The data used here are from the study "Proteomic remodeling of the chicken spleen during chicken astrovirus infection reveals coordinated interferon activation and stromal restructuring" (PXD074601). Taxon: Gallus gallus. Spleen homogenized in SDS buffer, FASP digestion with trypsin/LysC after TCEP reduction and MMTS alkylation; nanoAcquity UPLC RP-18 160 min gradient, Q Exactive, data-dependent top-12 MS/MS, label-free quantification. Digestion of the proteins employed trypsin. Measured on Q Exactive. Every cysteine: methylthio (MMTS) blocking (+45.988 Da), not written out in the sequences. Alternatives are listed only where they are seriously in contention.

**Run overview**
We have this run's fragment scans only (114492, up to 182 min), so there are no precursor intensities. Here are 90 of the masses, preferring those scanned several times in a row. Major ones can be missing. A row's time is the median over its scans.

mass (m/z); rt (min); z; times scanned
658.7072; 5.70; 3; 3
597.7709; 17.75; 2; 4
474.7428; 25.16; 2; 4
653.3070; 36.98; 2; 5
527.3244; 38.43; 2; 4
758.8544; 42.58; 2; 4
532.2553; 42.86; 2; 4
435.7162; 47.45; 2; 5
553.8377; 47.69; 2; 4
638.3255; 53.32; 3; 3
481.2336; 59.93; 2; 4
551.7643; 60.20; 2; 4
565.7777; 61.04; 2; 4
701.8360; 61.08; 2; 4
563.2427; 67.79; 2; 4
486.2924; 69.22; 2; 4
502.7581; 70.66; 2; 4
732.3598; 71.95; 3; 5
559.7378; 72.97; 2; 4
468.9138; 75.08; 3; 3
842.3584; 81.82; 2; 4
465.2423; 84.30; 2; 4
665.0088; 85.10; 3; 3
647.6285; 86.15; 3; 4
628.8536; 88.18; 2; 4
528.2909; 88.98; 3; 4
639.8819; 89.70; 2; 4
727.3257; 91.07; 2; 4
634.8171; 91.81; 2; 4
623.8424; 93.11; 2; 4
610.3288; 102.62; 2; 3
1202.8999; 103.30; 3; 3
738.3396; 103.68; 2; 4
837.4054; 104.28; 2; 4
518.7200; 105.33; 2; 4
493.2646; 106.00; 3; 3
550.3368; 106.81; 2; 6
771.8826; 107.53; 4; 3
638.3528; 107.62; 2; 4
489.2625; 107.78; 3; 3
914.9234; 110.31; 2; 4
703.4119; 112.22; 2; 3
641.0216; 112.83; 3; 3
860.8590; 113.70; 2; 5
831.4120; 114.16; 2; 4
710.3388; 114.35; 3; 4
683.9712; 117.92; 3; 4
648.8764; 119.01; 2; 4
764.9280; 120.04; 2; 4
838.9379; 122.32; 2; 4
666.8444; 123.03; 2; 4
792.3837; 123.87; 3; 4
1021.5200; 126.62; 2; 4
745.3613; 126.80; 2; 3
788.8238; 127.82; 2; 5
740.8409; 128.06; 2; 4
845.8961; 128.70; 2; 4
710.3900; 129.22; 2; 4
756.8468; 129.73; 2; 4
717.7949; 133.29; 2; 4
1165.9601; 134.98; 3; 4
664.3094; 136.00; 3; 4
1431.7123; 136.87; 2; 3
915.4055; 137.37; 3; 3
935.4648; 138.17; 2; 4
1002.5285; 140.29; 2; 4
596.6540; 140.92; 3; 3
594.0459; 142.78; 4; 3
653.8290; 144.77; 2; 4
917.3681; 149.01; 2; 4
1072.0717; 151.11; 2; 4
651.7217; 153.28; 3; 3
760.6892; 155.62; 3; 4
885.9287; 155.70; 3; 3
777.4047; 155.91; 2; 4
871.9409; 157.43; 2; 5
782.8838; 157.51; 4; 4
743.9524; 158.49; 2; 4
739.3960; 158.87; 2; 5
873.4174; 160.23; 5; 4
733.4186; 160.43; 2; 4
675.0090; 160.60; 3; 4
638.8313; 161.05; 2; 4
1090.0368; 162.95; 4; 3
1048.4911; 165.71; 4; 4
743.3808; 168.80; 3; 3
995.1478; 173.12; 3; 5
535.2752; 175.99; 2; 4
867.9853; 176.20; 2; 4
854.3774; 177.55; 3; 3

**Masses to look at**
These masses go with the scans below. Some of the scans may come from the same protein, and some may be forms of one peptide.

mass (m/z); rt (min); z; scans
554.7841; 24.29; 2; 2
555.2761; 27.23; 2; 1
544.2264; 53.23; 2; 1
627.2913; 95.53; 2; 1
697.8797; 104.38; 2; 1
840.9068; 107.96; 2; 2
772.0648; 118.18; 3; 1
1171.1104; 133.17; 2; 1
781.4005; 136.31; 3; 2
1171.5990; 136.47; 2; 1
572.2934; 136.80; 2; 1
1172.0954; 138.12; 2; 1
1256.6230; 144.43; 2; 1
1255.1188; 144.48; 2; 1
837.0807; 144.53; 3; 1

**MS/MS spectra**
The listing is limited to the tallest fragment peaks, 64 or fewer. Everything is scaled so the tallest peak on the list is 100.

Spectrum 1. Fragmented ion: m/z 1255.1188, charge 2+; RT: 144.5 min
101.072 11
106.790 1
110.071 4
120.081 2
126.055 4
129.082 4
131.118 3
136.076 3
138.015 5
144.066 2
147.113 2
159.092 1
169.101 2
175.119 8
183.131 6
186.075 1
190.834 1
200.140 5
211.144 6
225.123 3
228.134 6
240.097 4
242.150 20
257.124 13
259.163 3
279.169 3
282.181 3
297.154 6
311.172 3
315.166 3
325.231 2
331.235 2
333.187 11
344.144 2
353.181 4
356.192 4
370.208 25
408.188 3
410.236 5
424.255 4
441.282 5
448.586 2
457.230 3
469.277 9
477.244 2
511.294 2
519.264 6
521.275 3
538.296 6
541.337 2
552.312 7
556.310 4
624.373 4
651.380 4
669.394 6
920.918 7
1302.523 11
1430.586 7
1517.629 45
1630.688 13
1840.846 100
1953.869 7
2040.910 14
Peptide matches:
1) LQQVSLPLISQSQCQQYWGTR, confident, 99%
Protein: Chymotrypsin like (CTRL, A0A8V0ZU28)
Assigned peaks:
ion	m/z
y15	1840.846
y12	1517.629
b3	370.208
b2	242.150
y13	1630.688
int. QQ	257.124
y10	1302.523
Q immonium	101.072
y3	333.187
b4	469.277
y1	175.119
y11	1430.586
y15++	920.918
int. LP	211.144
int. QV	228.134
int. QVS-H2O	297.154
b6	669.394
b5-H2O	538.296
y4	519.264
int. QV-CO	200.140
a4	441.282
b3-NH3	353.181
int. QQV	356.192
b5	556.310
b6-H2O	651.380
int. QVS	315.166
Y immonium	136.076
b2-NH3	225.123
W immonium	159.092

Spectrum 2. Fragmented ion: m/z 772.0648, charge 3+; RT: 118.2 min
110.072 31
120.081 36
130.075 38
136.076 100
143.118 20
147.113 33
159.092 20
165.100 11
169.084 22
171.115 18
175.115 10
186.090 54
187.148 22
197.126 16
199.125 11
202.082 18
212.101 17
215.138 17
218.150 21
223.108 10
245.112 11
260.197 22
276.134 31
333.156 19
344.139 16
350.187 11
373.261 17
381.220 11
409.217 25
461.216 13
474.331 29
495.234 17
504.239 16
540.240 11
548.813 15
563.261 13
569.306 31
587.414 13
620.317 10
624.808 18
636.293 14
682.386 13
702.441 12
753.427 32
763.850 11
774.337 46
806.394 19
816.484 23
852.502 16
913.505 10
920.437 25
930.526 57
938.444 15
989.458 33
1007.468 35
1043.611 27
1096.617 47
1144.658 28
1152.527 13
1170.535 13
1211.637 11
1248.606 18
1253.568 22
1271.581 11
Peptide matches:
1) AVTHPNWNSYTLNNDITLLK, confident, 99%
Protein: Chymotrypsin like (CTRL, A0A8V0ZU28)
Assigned peaks:
ion	m/z
Y immonium	136.076
y8	930.526
b9	1007.468
b9-H2O	989.458
y1	147.113
H immonium	110.072
y4	474.331
y10	1144.658
y9	1043.611
b8	920.437
b4	409.217
y7	816.484
b11-H2O	1253.568
y2	260.197
W immonium	159.092
a2	143.118
b7	806.394
b2	171.115
int. NS	202.082
int. TL	215.138
b9-H2O++	495.234
b9++	504.239
b11++	636.293
b10-H2O	1152.527
y5	587.414
b10	1170.535
y6	702.441
b11	1271.581
y8-NH3	913.505
b6	620.317
Likely also present: ANFQISNSDEDPFVAIHVDAK (3+), giving y2 218.150, b3 333.156, b4 461.216, y5 569.306, y6 682.386, y7 753.427, y10 1096.617, y11 1211.637

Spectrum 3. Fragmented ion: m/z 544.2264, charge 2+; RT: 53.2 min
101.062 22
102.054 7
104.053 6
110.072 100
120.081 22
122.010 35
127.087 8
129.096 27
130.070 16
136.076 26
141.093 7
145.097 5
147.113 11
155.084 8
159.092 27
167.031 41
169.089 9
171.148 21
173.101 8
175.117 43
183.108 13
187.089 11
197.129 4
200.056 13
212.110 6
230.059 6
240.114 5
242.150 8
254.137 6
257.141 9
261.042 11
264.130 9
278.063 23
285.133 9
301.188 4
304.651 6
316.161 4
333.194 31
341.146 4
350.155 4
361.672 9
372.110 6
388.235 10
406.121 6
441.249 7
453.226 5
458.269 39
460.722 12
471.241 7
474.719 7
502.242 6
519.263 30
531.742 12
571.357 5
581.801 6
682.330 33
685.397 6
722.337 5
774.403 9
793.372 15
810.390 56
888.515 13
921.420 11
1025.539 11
Peptide matches:
1) CQQYWGTR, confident, 99%
Protein: Chymotrypsin like (CTRL, A0A8V0ZU28)
Assigned peaks:
ion	m/z
y6	810.390
y1	175.117
a1	122.010
y5	682.330
y4	519.263
W immonium	159.092
Y immonium	136.076
b2	278.063
y7-H2O++	460.722
y7-NH3	921.420
b3	406.121
y4-NH3	502.242
y3-NH3	316.161

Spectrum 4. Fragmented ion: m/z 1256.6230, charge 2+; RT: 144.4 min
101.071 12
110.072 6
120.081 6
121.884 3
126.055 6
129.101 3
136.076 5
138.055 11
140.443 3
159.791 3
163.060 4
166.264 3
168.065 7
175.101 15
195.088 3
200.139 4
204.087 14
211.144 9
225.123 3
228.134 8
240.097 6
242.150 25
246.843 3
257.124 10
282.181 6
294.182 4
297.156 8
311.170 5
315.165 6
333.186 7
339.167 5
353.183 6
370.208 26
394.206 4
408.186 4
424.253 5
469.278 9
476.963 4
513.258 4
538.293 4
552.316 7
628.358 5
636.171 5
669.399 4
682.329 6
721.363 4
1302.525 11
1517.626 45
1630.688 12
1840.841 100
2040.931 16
Peptide matches:
1) LQQVSLPLISQSQCQQYWGTR with an M+3 precursor, probable, 90%
Protein: Chymotrypsin like (CTRL, A0A8V0ZU28)
Assigned peaks:
ion	m/z
y15	1840.841
y12	1517.626
b3	370.208
b2	242.150
y17	2040.931
y13	1630.688
Q immonium	101.071
y10	1302.525
int. QQ	257.124
int. LP	211.144
b4	469.278
int. QVS-H2O	297.156
int. QV	228.134
y3	333.186
b3-NH3	353.183
y5	682.329
int. QVS	315.165
Y immonium	136.076
b6	669.399
int. QV-CO	200.139
b5-H2O	538.293
b2-NH3	225.123

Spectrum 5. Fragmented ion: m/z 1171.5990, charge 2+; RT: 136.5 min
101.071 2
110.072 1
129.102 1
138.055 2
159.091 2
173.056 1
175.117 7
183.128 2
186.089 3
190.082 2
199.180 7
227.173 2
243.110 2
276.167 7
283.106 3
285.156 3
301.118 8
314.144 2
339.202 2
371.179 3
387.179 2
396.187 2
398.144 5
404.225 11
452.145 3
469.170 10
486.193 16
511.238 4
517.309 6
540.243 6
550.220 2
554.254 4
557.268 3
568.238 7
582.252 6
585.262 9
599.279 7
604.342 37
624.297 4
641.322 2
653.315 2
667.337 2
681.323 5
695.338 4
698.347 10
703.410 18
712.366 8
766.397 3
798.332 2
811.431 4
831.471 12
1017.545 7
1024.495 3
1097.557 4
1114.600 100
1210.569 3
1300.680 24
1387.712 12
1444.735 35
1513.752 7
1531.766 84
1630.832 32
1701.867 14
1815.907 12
Peptide matches:
1) IIN(+0.98)GQNAVSGSWPWQVSLQTR, probable, 95%
Protein: Chymotrypsin like (CTRL, A0A8V0ZU28)
Assigned peaks:
ion	m/z
y9	1114.600
y13	1531.766
y5	604.342
y12	1444.735
y14	1630.832
y10	1300.680
y6	703.410
y15	1701.867
y7	831.471
y16	1815.907
y11	1387.712
y3	404.225
b7	712.366
y2	276.167
y1	175.117
y8	1017.545
y13-H2O	1513.752
a2	199.180
y4	517.309
b8	811.431
b7-NH3	695.338
b6-NH3	624.297
int. NAV	285.156
int. GQ	186.089
int. QN	243.110
b6	641.322
int. QNA	314.144
b2	227.173
W immonium	159.091
Q immonium	101.071
int. N(+0.98)G	173.056

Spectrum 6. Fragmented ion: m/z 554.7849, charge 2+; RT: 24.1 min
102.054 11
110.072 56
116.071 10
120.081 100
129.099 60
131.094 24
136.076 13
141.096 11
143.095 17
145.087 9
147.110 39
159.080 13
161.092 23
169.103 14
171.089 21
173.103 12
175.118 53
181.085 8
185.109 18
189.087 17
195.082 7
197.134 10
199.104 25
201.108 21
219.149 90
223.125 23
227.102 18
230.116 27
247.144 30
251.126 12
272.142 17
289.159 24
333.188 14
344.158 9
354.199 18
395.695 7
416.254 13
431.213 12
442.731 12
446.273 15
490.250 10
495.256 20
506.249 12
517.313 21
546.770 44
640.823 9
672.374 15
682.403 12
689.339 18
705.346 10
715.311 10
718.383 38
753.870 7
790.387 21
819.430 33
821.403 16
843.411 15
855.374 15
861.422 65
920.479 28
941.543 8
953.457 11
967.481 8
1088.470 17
Peptide matches:
1) TSTTSNALASR, confident, 99%
Protein: Chymotrypsin like (CTRL, A0A8V0ZU28)
Assigned peaks:
ion	m/z
y1	175.118
y7	718.383
y8	819.430
y9	920.479
a2	161.092
y5	517.313
y10-H2O++	495.256
b2	189.087
y4	446.273
y3	333.188

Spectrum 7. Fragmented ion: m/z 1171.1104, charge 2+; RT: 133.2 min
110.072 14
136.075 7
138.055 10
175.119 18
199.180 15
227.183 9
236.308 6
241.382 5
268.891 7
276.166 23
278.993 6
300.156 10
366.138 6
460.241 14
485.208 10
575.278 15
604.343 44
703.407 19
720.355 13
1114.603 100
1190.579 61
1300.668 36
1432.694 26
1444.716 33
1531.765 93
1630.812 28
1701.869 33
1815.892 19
Relative to scan 5, this peptide measures about 0.98 Da lighter. Recurring here: that scan's y6, y9, y10, y12, y13, y14, y15 and y16.
Peptide matches:
1) IINGQNAVSGSWPWQVSLQTR, confident, 99%
Protein: Chymotrypsin like (CTRL, A0A8V0ZU28)
Assigned peaks:
ion	m/z
y9	1114.603
y13	1531.765
y5	604.343
y10	1300.668
y15	1701.869
y12	1444.716
y14	1630.812
y2	276.166
y16	1815.892
y6	703.407
y1	175.119
a2	199.180

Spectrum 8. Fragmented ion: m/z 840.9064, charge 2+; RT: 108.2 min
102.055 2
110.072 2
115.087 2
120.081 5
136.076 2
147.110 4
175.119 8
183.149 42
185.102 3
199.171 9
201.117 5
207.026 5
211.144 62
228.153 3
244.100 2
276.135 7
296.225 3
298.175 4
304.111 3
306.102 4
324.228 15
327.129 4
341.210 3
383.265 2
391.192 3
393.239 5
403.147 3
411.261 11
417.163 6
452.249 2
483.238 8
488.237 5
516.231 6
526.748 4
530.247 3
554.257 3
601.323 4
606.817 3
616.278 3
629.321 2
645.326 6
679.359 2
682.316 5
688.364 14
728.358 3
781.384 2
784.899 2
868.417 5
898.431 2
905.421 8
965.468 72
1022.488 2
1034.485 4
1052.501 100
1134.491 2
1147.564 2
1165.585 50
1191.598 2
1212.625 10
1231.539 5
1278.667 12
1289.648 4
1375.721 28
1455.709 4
Peptide matches:
1) CGVPLISPSVQYSER, confident, 99%
Protein: Chymotrypsin like (CTRL, A0A8V0ZU28)
Assigned peaks:
ion	m/z
y9	1052.501
y8	965.468
int. PL	211.144
y10	1165.585
int. PL-CO	183.149
y12	1375.721
int. PLI	324.228
y12++	688.364
y11	1278.667
int. PLIS	411.261
y1	175.119
y8++	483.238
b5	516.231
y5	682.316
y7	868.417
a5	488.237
b2	207.026
a6	601.323
y9-H2O	1034.485
int. ISP	298.175
b4	403.147
y4	554.257
y3	391.192
E immonium	102.055
y6	781.384
y12-H2O++	679.359
Y immonium	136.076
b6	629.321
y10-H2O	1147.564

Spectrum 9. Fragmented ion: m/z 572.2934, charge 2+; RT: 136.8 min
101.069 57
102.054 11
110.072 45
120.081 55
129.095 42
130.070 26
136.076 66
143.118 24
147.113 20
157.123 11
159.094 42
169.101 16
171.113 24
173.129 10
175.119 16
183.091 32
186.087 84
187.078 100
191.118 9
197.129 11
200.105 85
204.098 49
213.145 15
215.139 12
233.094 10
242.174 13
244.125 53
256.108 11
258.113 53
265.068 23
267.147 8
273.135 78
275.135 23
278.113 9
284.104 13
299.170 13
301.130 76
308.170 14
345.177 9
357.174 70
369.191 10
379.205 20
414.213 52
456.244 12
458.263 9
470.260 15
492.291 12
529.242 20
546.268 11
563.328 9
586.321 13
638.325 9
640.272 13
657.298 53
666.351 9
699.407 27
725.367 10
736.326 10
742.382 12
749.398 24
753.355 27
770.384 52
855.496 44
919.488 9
Peptide matches:
1) NWIDQIVAQG, confident, 99%
Protein: Chymotrypsin like (CTRL, A0A8V0ZU28)
Assigned peaks:
ion	m/z
y2-H2O	186.087
a2	273.135
b2	301.130
y4-NH3	357.174
b5	657.298
b3	414.213
b6	770.384
y2	204.098
W immonium	159.094
b6-NH3	753.355
y3	275.135
b4	529.242
y5-NH3	470.260
b2-NH3	284.104
int. VAQ	299.170
b5-NH3	640.272
int. DQIV	456.244

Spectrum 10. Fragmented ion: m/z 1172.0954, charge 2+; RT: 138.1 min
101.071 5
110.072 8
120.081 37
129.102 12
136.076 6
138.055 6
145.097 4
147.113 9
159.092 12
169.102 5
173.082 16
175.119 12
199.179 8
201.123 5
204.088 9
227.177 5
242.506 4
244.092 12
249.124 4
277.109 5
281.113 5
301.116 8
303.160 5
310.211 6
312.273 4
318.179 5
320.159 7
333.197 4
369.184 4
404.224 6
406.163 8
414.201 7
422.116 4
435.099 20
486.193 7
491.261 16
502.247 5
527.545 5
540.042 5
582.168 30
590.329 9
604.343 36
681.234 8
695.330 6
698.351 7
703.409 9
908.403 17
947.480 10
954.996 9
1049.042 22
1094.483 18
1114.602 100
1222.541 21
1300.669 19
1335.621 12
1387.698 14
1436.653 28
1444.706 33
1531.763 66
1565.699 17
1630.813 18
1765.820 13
Peptide matches:
1) IIN(+0.98)GQNAVSGSWPWQVSLQTR with an M+1 precursor, likely, 75%
2) IINGQN(+0.98)AVSGSWPWQVSLQTR with an M+1 precursor, unlikely, 10%
3) IINGQ(+0.98)NAVSGSWPWQVSLQTR with an M+1 precursor, unlikely, 5%
Protein: Chymotrypsin like (CTRL, A0A8V0ZU28)
Assigned peaks for the first candidate:
ion	m/z
y9	1114.602
y13	1531.763
y5	604.343
y12	1444.706
y10	1300.669
y14	1630.813
y11	1387.698
y1	175.119
W immonium	159.092
y6	703.409
a2	199.179
int. N(+0.98)GQ	301.116
int. IN(+0.98)GQ	414.201
y3	404.224
b7-NH3	695.330
Q immonium	101.071
b2	227.177
int. SL	201.123

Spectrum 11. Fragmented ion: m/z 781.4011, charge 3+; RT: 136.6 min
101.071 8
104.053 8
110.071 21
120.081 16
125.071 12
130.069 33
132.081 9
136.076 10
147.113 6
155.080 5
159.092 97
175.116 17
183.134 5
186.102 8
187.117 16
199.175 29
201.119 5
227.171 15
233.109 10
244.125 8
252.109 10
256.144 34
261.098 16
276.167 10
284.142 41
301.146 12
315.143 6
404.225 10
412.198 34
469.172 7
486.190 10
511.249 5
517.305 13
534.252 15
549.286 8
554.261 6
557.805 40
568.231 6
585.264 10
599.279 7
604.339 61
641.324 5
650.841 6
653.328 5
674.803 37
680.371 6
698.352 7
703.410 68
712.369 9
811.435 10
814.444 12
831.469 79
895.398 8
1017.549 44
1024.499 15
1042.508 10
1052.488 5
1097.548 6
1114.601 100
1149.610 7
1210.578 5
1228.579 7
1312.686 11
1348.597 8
The same neutral mass as scan 5, in a different charge state and at about the same time. The peaks in common include scan 5's y2, y3, y4, y5, y6, y7, y8 and y9.
Peptide matches:
1) IIN(+0.98)GQNAVSGSWPWQVSLQTR, likely, 75%
2) IINGQN(+0.98)AVSGSWPWQVSLQTR, unlikely, 25%
Protein: Chymotrypsin like (CTRL, A0A8V0ZU28)
Assigned peaks for the first candidate:
ion	m/z
y9	1114.601
W immonium	159.092
y7	831.469
y6	703.410
y5	604.339
y8	1017.549
int. WP	284.142
y9++	557.805
int. PWQ	412.198
int. WP-CO	256.144
y1	175.116
b11-H2O	1024.499
y4	517.305
y7-NH3	814.444
y3	404.225
b8	811.435
y2	276.167
b11	1042.508
b7	712.369
Q immonium	101.071
y9-NH3++	549.286
b12	1228.579
y10++	650.841
int. WQ	315.143
b12-H2O	1210.578
b6	641.324

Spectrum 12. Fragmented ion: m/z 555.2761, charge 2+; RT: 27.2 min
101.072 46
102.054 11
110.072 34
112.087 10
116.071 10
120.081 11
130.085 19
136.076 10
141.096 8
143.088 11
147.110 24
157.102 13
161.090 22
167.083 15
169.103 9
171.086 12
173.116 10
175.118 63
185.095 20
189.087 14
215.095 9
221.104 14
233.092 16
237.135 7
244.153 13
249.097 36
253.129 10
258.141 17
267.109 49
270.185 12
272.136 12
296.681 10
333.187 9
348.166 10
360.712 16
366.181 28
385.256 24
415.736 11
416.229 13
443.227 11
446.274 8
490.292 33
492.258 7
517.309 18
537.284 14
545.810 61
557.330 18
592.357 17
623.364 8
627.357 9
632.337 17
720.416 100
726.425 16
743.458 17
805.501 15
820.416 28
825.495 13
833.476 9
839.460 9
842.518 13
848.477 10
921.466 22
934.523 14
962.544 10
Relative to scan 6, this peptide measures about 0.98 Da heavier. Recurring here: that scan's b2, y1, y3, y4 and y5. Shifted by that mass: scan 6's y8 to 820.416, y9 to 921.466.
Peptide matches:
1) TSTTSN(+0.98)ALASR, confident, 99%
Protein: Chymotrypsin like (CTRL, A0A8V0ZU28)
Assigned peaks:
ion	m/z
y1	175.118
y8	820.416
y9	921.466
a2	161.090
y5	517.309
y6	632.337
b2	189.087
R-NH3 immonium	112.087
y3	333.187
y4	446.274

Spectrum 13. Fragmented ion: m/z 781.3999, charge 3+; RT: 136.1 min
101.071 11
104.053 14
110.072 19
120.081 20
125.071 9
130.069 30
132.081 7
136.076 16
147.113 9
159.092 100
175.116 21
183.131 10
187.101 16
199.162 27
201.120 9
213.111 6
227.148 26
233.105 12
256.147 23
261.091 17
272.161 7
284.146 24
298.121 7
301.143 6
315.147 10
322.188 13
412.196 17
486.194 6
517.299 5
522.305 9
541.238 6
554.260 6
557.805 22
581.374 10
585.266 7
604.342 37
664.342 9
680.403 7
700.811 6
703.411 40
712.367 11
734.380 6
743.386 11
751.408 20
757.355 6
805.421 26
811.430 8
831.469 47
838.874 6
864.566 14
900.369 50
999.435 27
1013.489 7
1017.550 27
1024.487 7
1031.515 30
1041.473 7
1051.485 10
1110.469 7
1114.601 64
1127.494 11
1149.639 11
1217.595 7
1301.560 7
Same neutral mass as scan 5, in a different charge state and at about the same time. Recurring here: that scan's b7, b8, y1, y5, y6, y7, y8 and y9.
Peptide matches:
1) IIN(+0.98)GQNAVSGSWPWQVSLQTR, likely, 65%
2) IINGQN(+0.98)AVSGSWPWQVSLQTR, unlikely, 15%
Protein: Chymotrypsin like (CTRL, A0A8V0ZU28)
Assigned peaks for the first candidate:
ion	m/z
W immonium	159.092
y9	1114.601
y7	831.469
y6	703.411
y5	604.342
y8	1017.550
y9++	557.805
y1	175.116
int. PWQ	412.196
Q immonium	101.071
b7	712.367
b8	811.430

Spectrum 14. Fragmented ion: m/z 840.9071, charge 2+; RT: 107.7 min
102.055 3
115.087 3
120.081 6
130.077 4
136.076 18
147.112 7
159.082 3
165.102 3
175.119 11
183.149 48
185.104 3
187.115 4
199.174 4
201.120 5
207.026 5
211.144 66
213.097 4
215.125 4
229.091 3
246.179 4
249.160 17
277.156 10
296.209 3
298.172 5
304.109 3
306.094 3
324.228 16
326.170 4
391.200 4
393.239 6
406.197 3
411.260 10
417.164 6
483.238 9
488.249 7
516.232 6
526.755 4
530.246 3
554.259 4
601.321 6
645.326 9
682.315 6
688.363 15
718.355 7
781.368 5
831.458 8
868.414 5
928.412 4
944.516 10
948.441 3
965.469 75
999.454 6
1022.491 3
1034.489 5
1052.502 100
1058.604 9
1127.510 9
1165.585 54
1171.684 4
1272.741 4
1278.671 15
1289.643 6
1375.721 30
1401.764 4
The same precursor as scan 8. Recurring here: scan 8's y7, y8, y8++, y9, y10, y11, y12 and y12++.
Peptide matches:
1) CGVPLISPSVQYSER, confident, 99%
Protein: Chymotrypsin like (CTRL, A0A8V0ZU28)
Assigned peaks:
ion	m/z
y9	1052.502
y8	965.469
int. PL	211.144
y10	1165.585
int. PL-CO	183.149
y12	1375.721
Y immonium	136.076
int. PLI	324.228
y12++	688.363
y11	1278.671
y1	175.119
int. PLIS	411.260
y8++	483.238
b5	516.232
y5	682.315
b2	207.026
y7	868.414
y9-H2O	1034.489
y4	554.259
y9++	526.755
int. VQY	391.200
b3	306.094
y8-NH3	948.441
E immonium	102.055

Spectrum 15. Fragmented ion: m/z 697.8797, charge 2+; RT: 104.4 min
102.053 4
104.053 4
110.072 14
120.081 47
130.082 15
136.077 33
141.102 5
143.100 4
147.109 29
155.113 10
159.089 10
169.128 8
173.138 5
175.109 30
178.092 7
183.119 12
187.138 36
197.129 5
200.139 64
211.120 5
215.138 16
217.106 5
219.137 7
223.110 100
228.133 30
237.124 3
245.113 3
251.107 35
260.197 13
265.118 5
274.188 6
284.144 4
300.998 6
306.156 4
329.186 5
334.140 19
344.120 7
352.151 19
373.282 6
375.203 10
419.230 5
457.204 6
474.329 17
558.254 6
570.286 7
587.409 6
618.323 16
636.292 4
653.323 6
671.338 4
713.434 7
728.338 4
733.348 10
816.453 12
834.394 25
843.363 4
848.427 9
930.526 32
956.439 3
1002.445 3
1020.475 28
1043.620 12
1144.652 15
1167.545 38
Relative to scan 2, this peptide measures about 919.43 Da lighter. Recurring here: scan 2's y2, y4, y5, y8, y9 and y10. Moved by the same mass: scan 2's b10 to 251.107 (b2 here), b11 to 352.151 (b3 here).
Peptide matches:
1) SYTLNNDITLLK, confident, 99%
Protein: Chymotrypsin like (CTRL, A0A8V0ZU28)
Assigned peaks:
ion	m/z
a2	223.110
b2	251.107
Y immonium	136.077
y8	930.526
b3-H2O	334.140
b3	352.151
y4	474.329
y10	1144.652
y2	260.197
y9	1043.620
int. NND	344.120
y3	373.282
int. LNND	457.204
y5	587.409

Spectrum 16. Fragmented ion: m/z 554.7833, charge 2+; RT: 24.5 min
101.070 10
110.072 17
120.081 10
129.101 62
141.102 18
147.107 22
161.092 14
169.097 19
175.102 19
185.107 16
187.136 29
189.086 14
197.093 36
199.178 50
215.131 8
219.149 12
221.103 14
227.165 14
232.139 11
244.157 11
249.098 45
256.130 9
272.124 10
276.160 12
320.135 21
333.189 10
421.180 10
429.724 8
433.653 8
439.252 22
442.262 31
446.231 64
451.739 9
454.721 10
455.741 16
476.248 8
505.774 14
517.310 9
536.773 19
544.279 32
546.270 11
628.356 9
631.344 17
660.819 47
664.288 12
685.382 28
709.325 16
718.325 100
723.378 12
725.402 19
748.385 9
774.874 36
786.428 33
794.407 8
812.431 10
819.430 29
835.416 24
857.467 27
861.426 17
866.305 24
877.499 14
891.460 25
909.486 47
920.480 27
The same precursor as scan 6 and at about the same time. The peaks in common include scan 6's b2, y3, y5, y8 and y9.
Peptide matches:
1) TSTTSNALASR, probable, 90%
Protein: Chymotrypsin like (CTRL, A0A8V0ZU28)
Assigned peaks:
ion	m/z
y8	819.430
y9	920.480
y6	631.344
b2	189.086
a2	161.092
prec-NH3++	546.270
y3	333.189
b3-H2O	272.124
y5	517.310
y9-H2O++	451.739

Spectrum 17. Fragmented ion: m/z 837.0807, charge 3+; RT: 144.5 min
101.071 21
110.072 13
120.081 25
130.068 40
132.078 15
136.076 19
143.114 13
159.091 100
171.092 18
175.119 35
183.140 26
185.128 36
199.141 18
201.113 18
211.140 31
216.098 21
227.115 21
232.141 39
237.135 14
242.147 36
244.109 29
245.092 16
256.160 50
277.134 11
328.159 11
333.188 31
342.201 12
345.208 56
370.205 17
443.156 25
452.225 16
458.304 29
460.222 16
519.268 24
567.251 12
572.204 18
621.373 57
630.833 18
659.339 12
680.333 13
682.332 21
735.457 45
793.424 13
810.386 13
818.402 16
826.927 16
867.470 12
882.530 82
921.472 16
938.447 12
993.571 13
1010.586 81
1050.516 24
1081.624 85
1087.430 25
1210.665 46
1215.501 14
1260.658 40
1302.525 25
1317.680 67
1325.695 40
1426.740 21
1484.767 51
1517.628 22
The same neutral mass as scan 1, in a different charge state and at about the same time. Recurring here: scan 1's b2, b3, y1, y3, y4, y10 and y12.
Peptide matches:
1) LQQVSLPLISQSQCQQYWGTR, confident, 99%
Protein: Chymotrypsin like (CTRL, A0A8V0ZU28)
Assigned peaks:
ion	m/z
W immonium	159.091
b2	242.147
y1	175.119
y3	333.188
y10	1302.525
y8	1087.430
y4	519.268
y12	1517.628
Q immonium	101.071
y5	682.332
Y immonium	136.076
b3	370.205
y9	1215.501
y6	810.386
y7	938.447

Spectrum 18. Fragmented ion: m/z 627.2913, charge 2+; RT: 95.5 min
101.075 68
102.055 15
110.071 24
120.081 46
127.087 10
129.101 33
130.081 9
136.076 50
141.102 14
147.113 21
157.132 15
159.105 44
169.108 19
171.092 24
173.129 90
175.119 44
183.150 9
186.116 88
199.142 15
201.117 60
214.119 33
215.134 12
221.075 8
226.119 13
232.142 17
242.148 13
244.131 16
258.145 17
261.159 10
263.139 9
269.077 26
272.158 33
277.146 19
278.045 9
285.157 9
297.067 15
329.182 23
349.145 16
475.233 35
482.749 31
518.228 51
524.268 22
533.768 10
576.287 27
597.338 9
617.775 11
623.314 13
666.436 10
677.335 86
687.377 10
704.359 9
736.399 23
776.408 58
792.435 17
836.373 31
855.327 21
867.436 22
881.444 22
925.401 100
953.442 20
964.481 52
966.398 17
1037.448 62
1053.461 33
Peptide matches:
1) SLQCVTTGWGR, confident, 99%
Protein: Chymotrypsin like (CTRL, A0A8V0ZU28)
Assigned peaks:
ion	m/z
y8	925.401
a2	173.129
y6	677.335
y7	776.408
y9-H2O++	518.228
y1	175.119
y4	475.233
y9	1053.461
b8	836.373
y5	576.287
b3	329.182
y2	232.142

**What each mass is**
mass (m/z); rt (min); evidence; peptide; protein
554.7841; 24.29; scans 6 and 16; TSTTSNALASR; CTRL
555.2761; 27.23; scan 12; TSTTSN(+0.98)ALASR; CTRL
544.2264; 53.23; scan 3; CQQYWGTR; CTRL
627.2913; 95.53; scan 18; SLQCVTTGWGR; CTRL
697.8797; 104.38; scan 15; SYTLNNDITLLK; CTRL
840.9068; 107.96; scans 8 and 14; CGVPLISPSVQYSER; CTRL
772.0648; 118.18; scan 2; AVTHPNWNSYTLNNDITLLK; CTRL
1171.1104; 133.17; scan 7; IINGQNAVSGSWPWQVSLQTR; CTRL
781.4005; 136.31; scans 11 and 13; IIN(+0.98)GQNAVSGSWPWQVSLQTR (site uncertain); CTRL
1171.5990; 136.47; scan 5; IIN(+0.98)GQNAVSGSWPWQVSLQTR; CTRL
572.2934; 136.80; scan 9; NWIDQIVAQG; CTRL
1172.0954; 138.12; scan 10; IIN(+0.98)GQNAVSGSWPWQVSLQTR with an M+1 precursor (uncertain); CTRL
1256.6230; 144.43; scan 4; LQQVSLPLISQSQCQQYWGTR with an M+3 precursor; CTRL
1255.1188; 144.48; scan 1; LQQVSLPLISQSQCQQYWGTR; CTRL
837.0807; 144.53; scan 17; LQQVSLPLISQSQCQQYWGTR; CTRL

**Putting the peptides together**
- Scans 1, 2, 3, 4, 5, 6, 7, 8, 9, 10, 11, 12, 13, 14, 15, 16, 17 and 18: 9 peptides of Chymotrypsin like (CTRL, A0A8V0ZU28). These scans cover residues 19-54, 107-126, 152-194 and 255-264 of its 264 residues.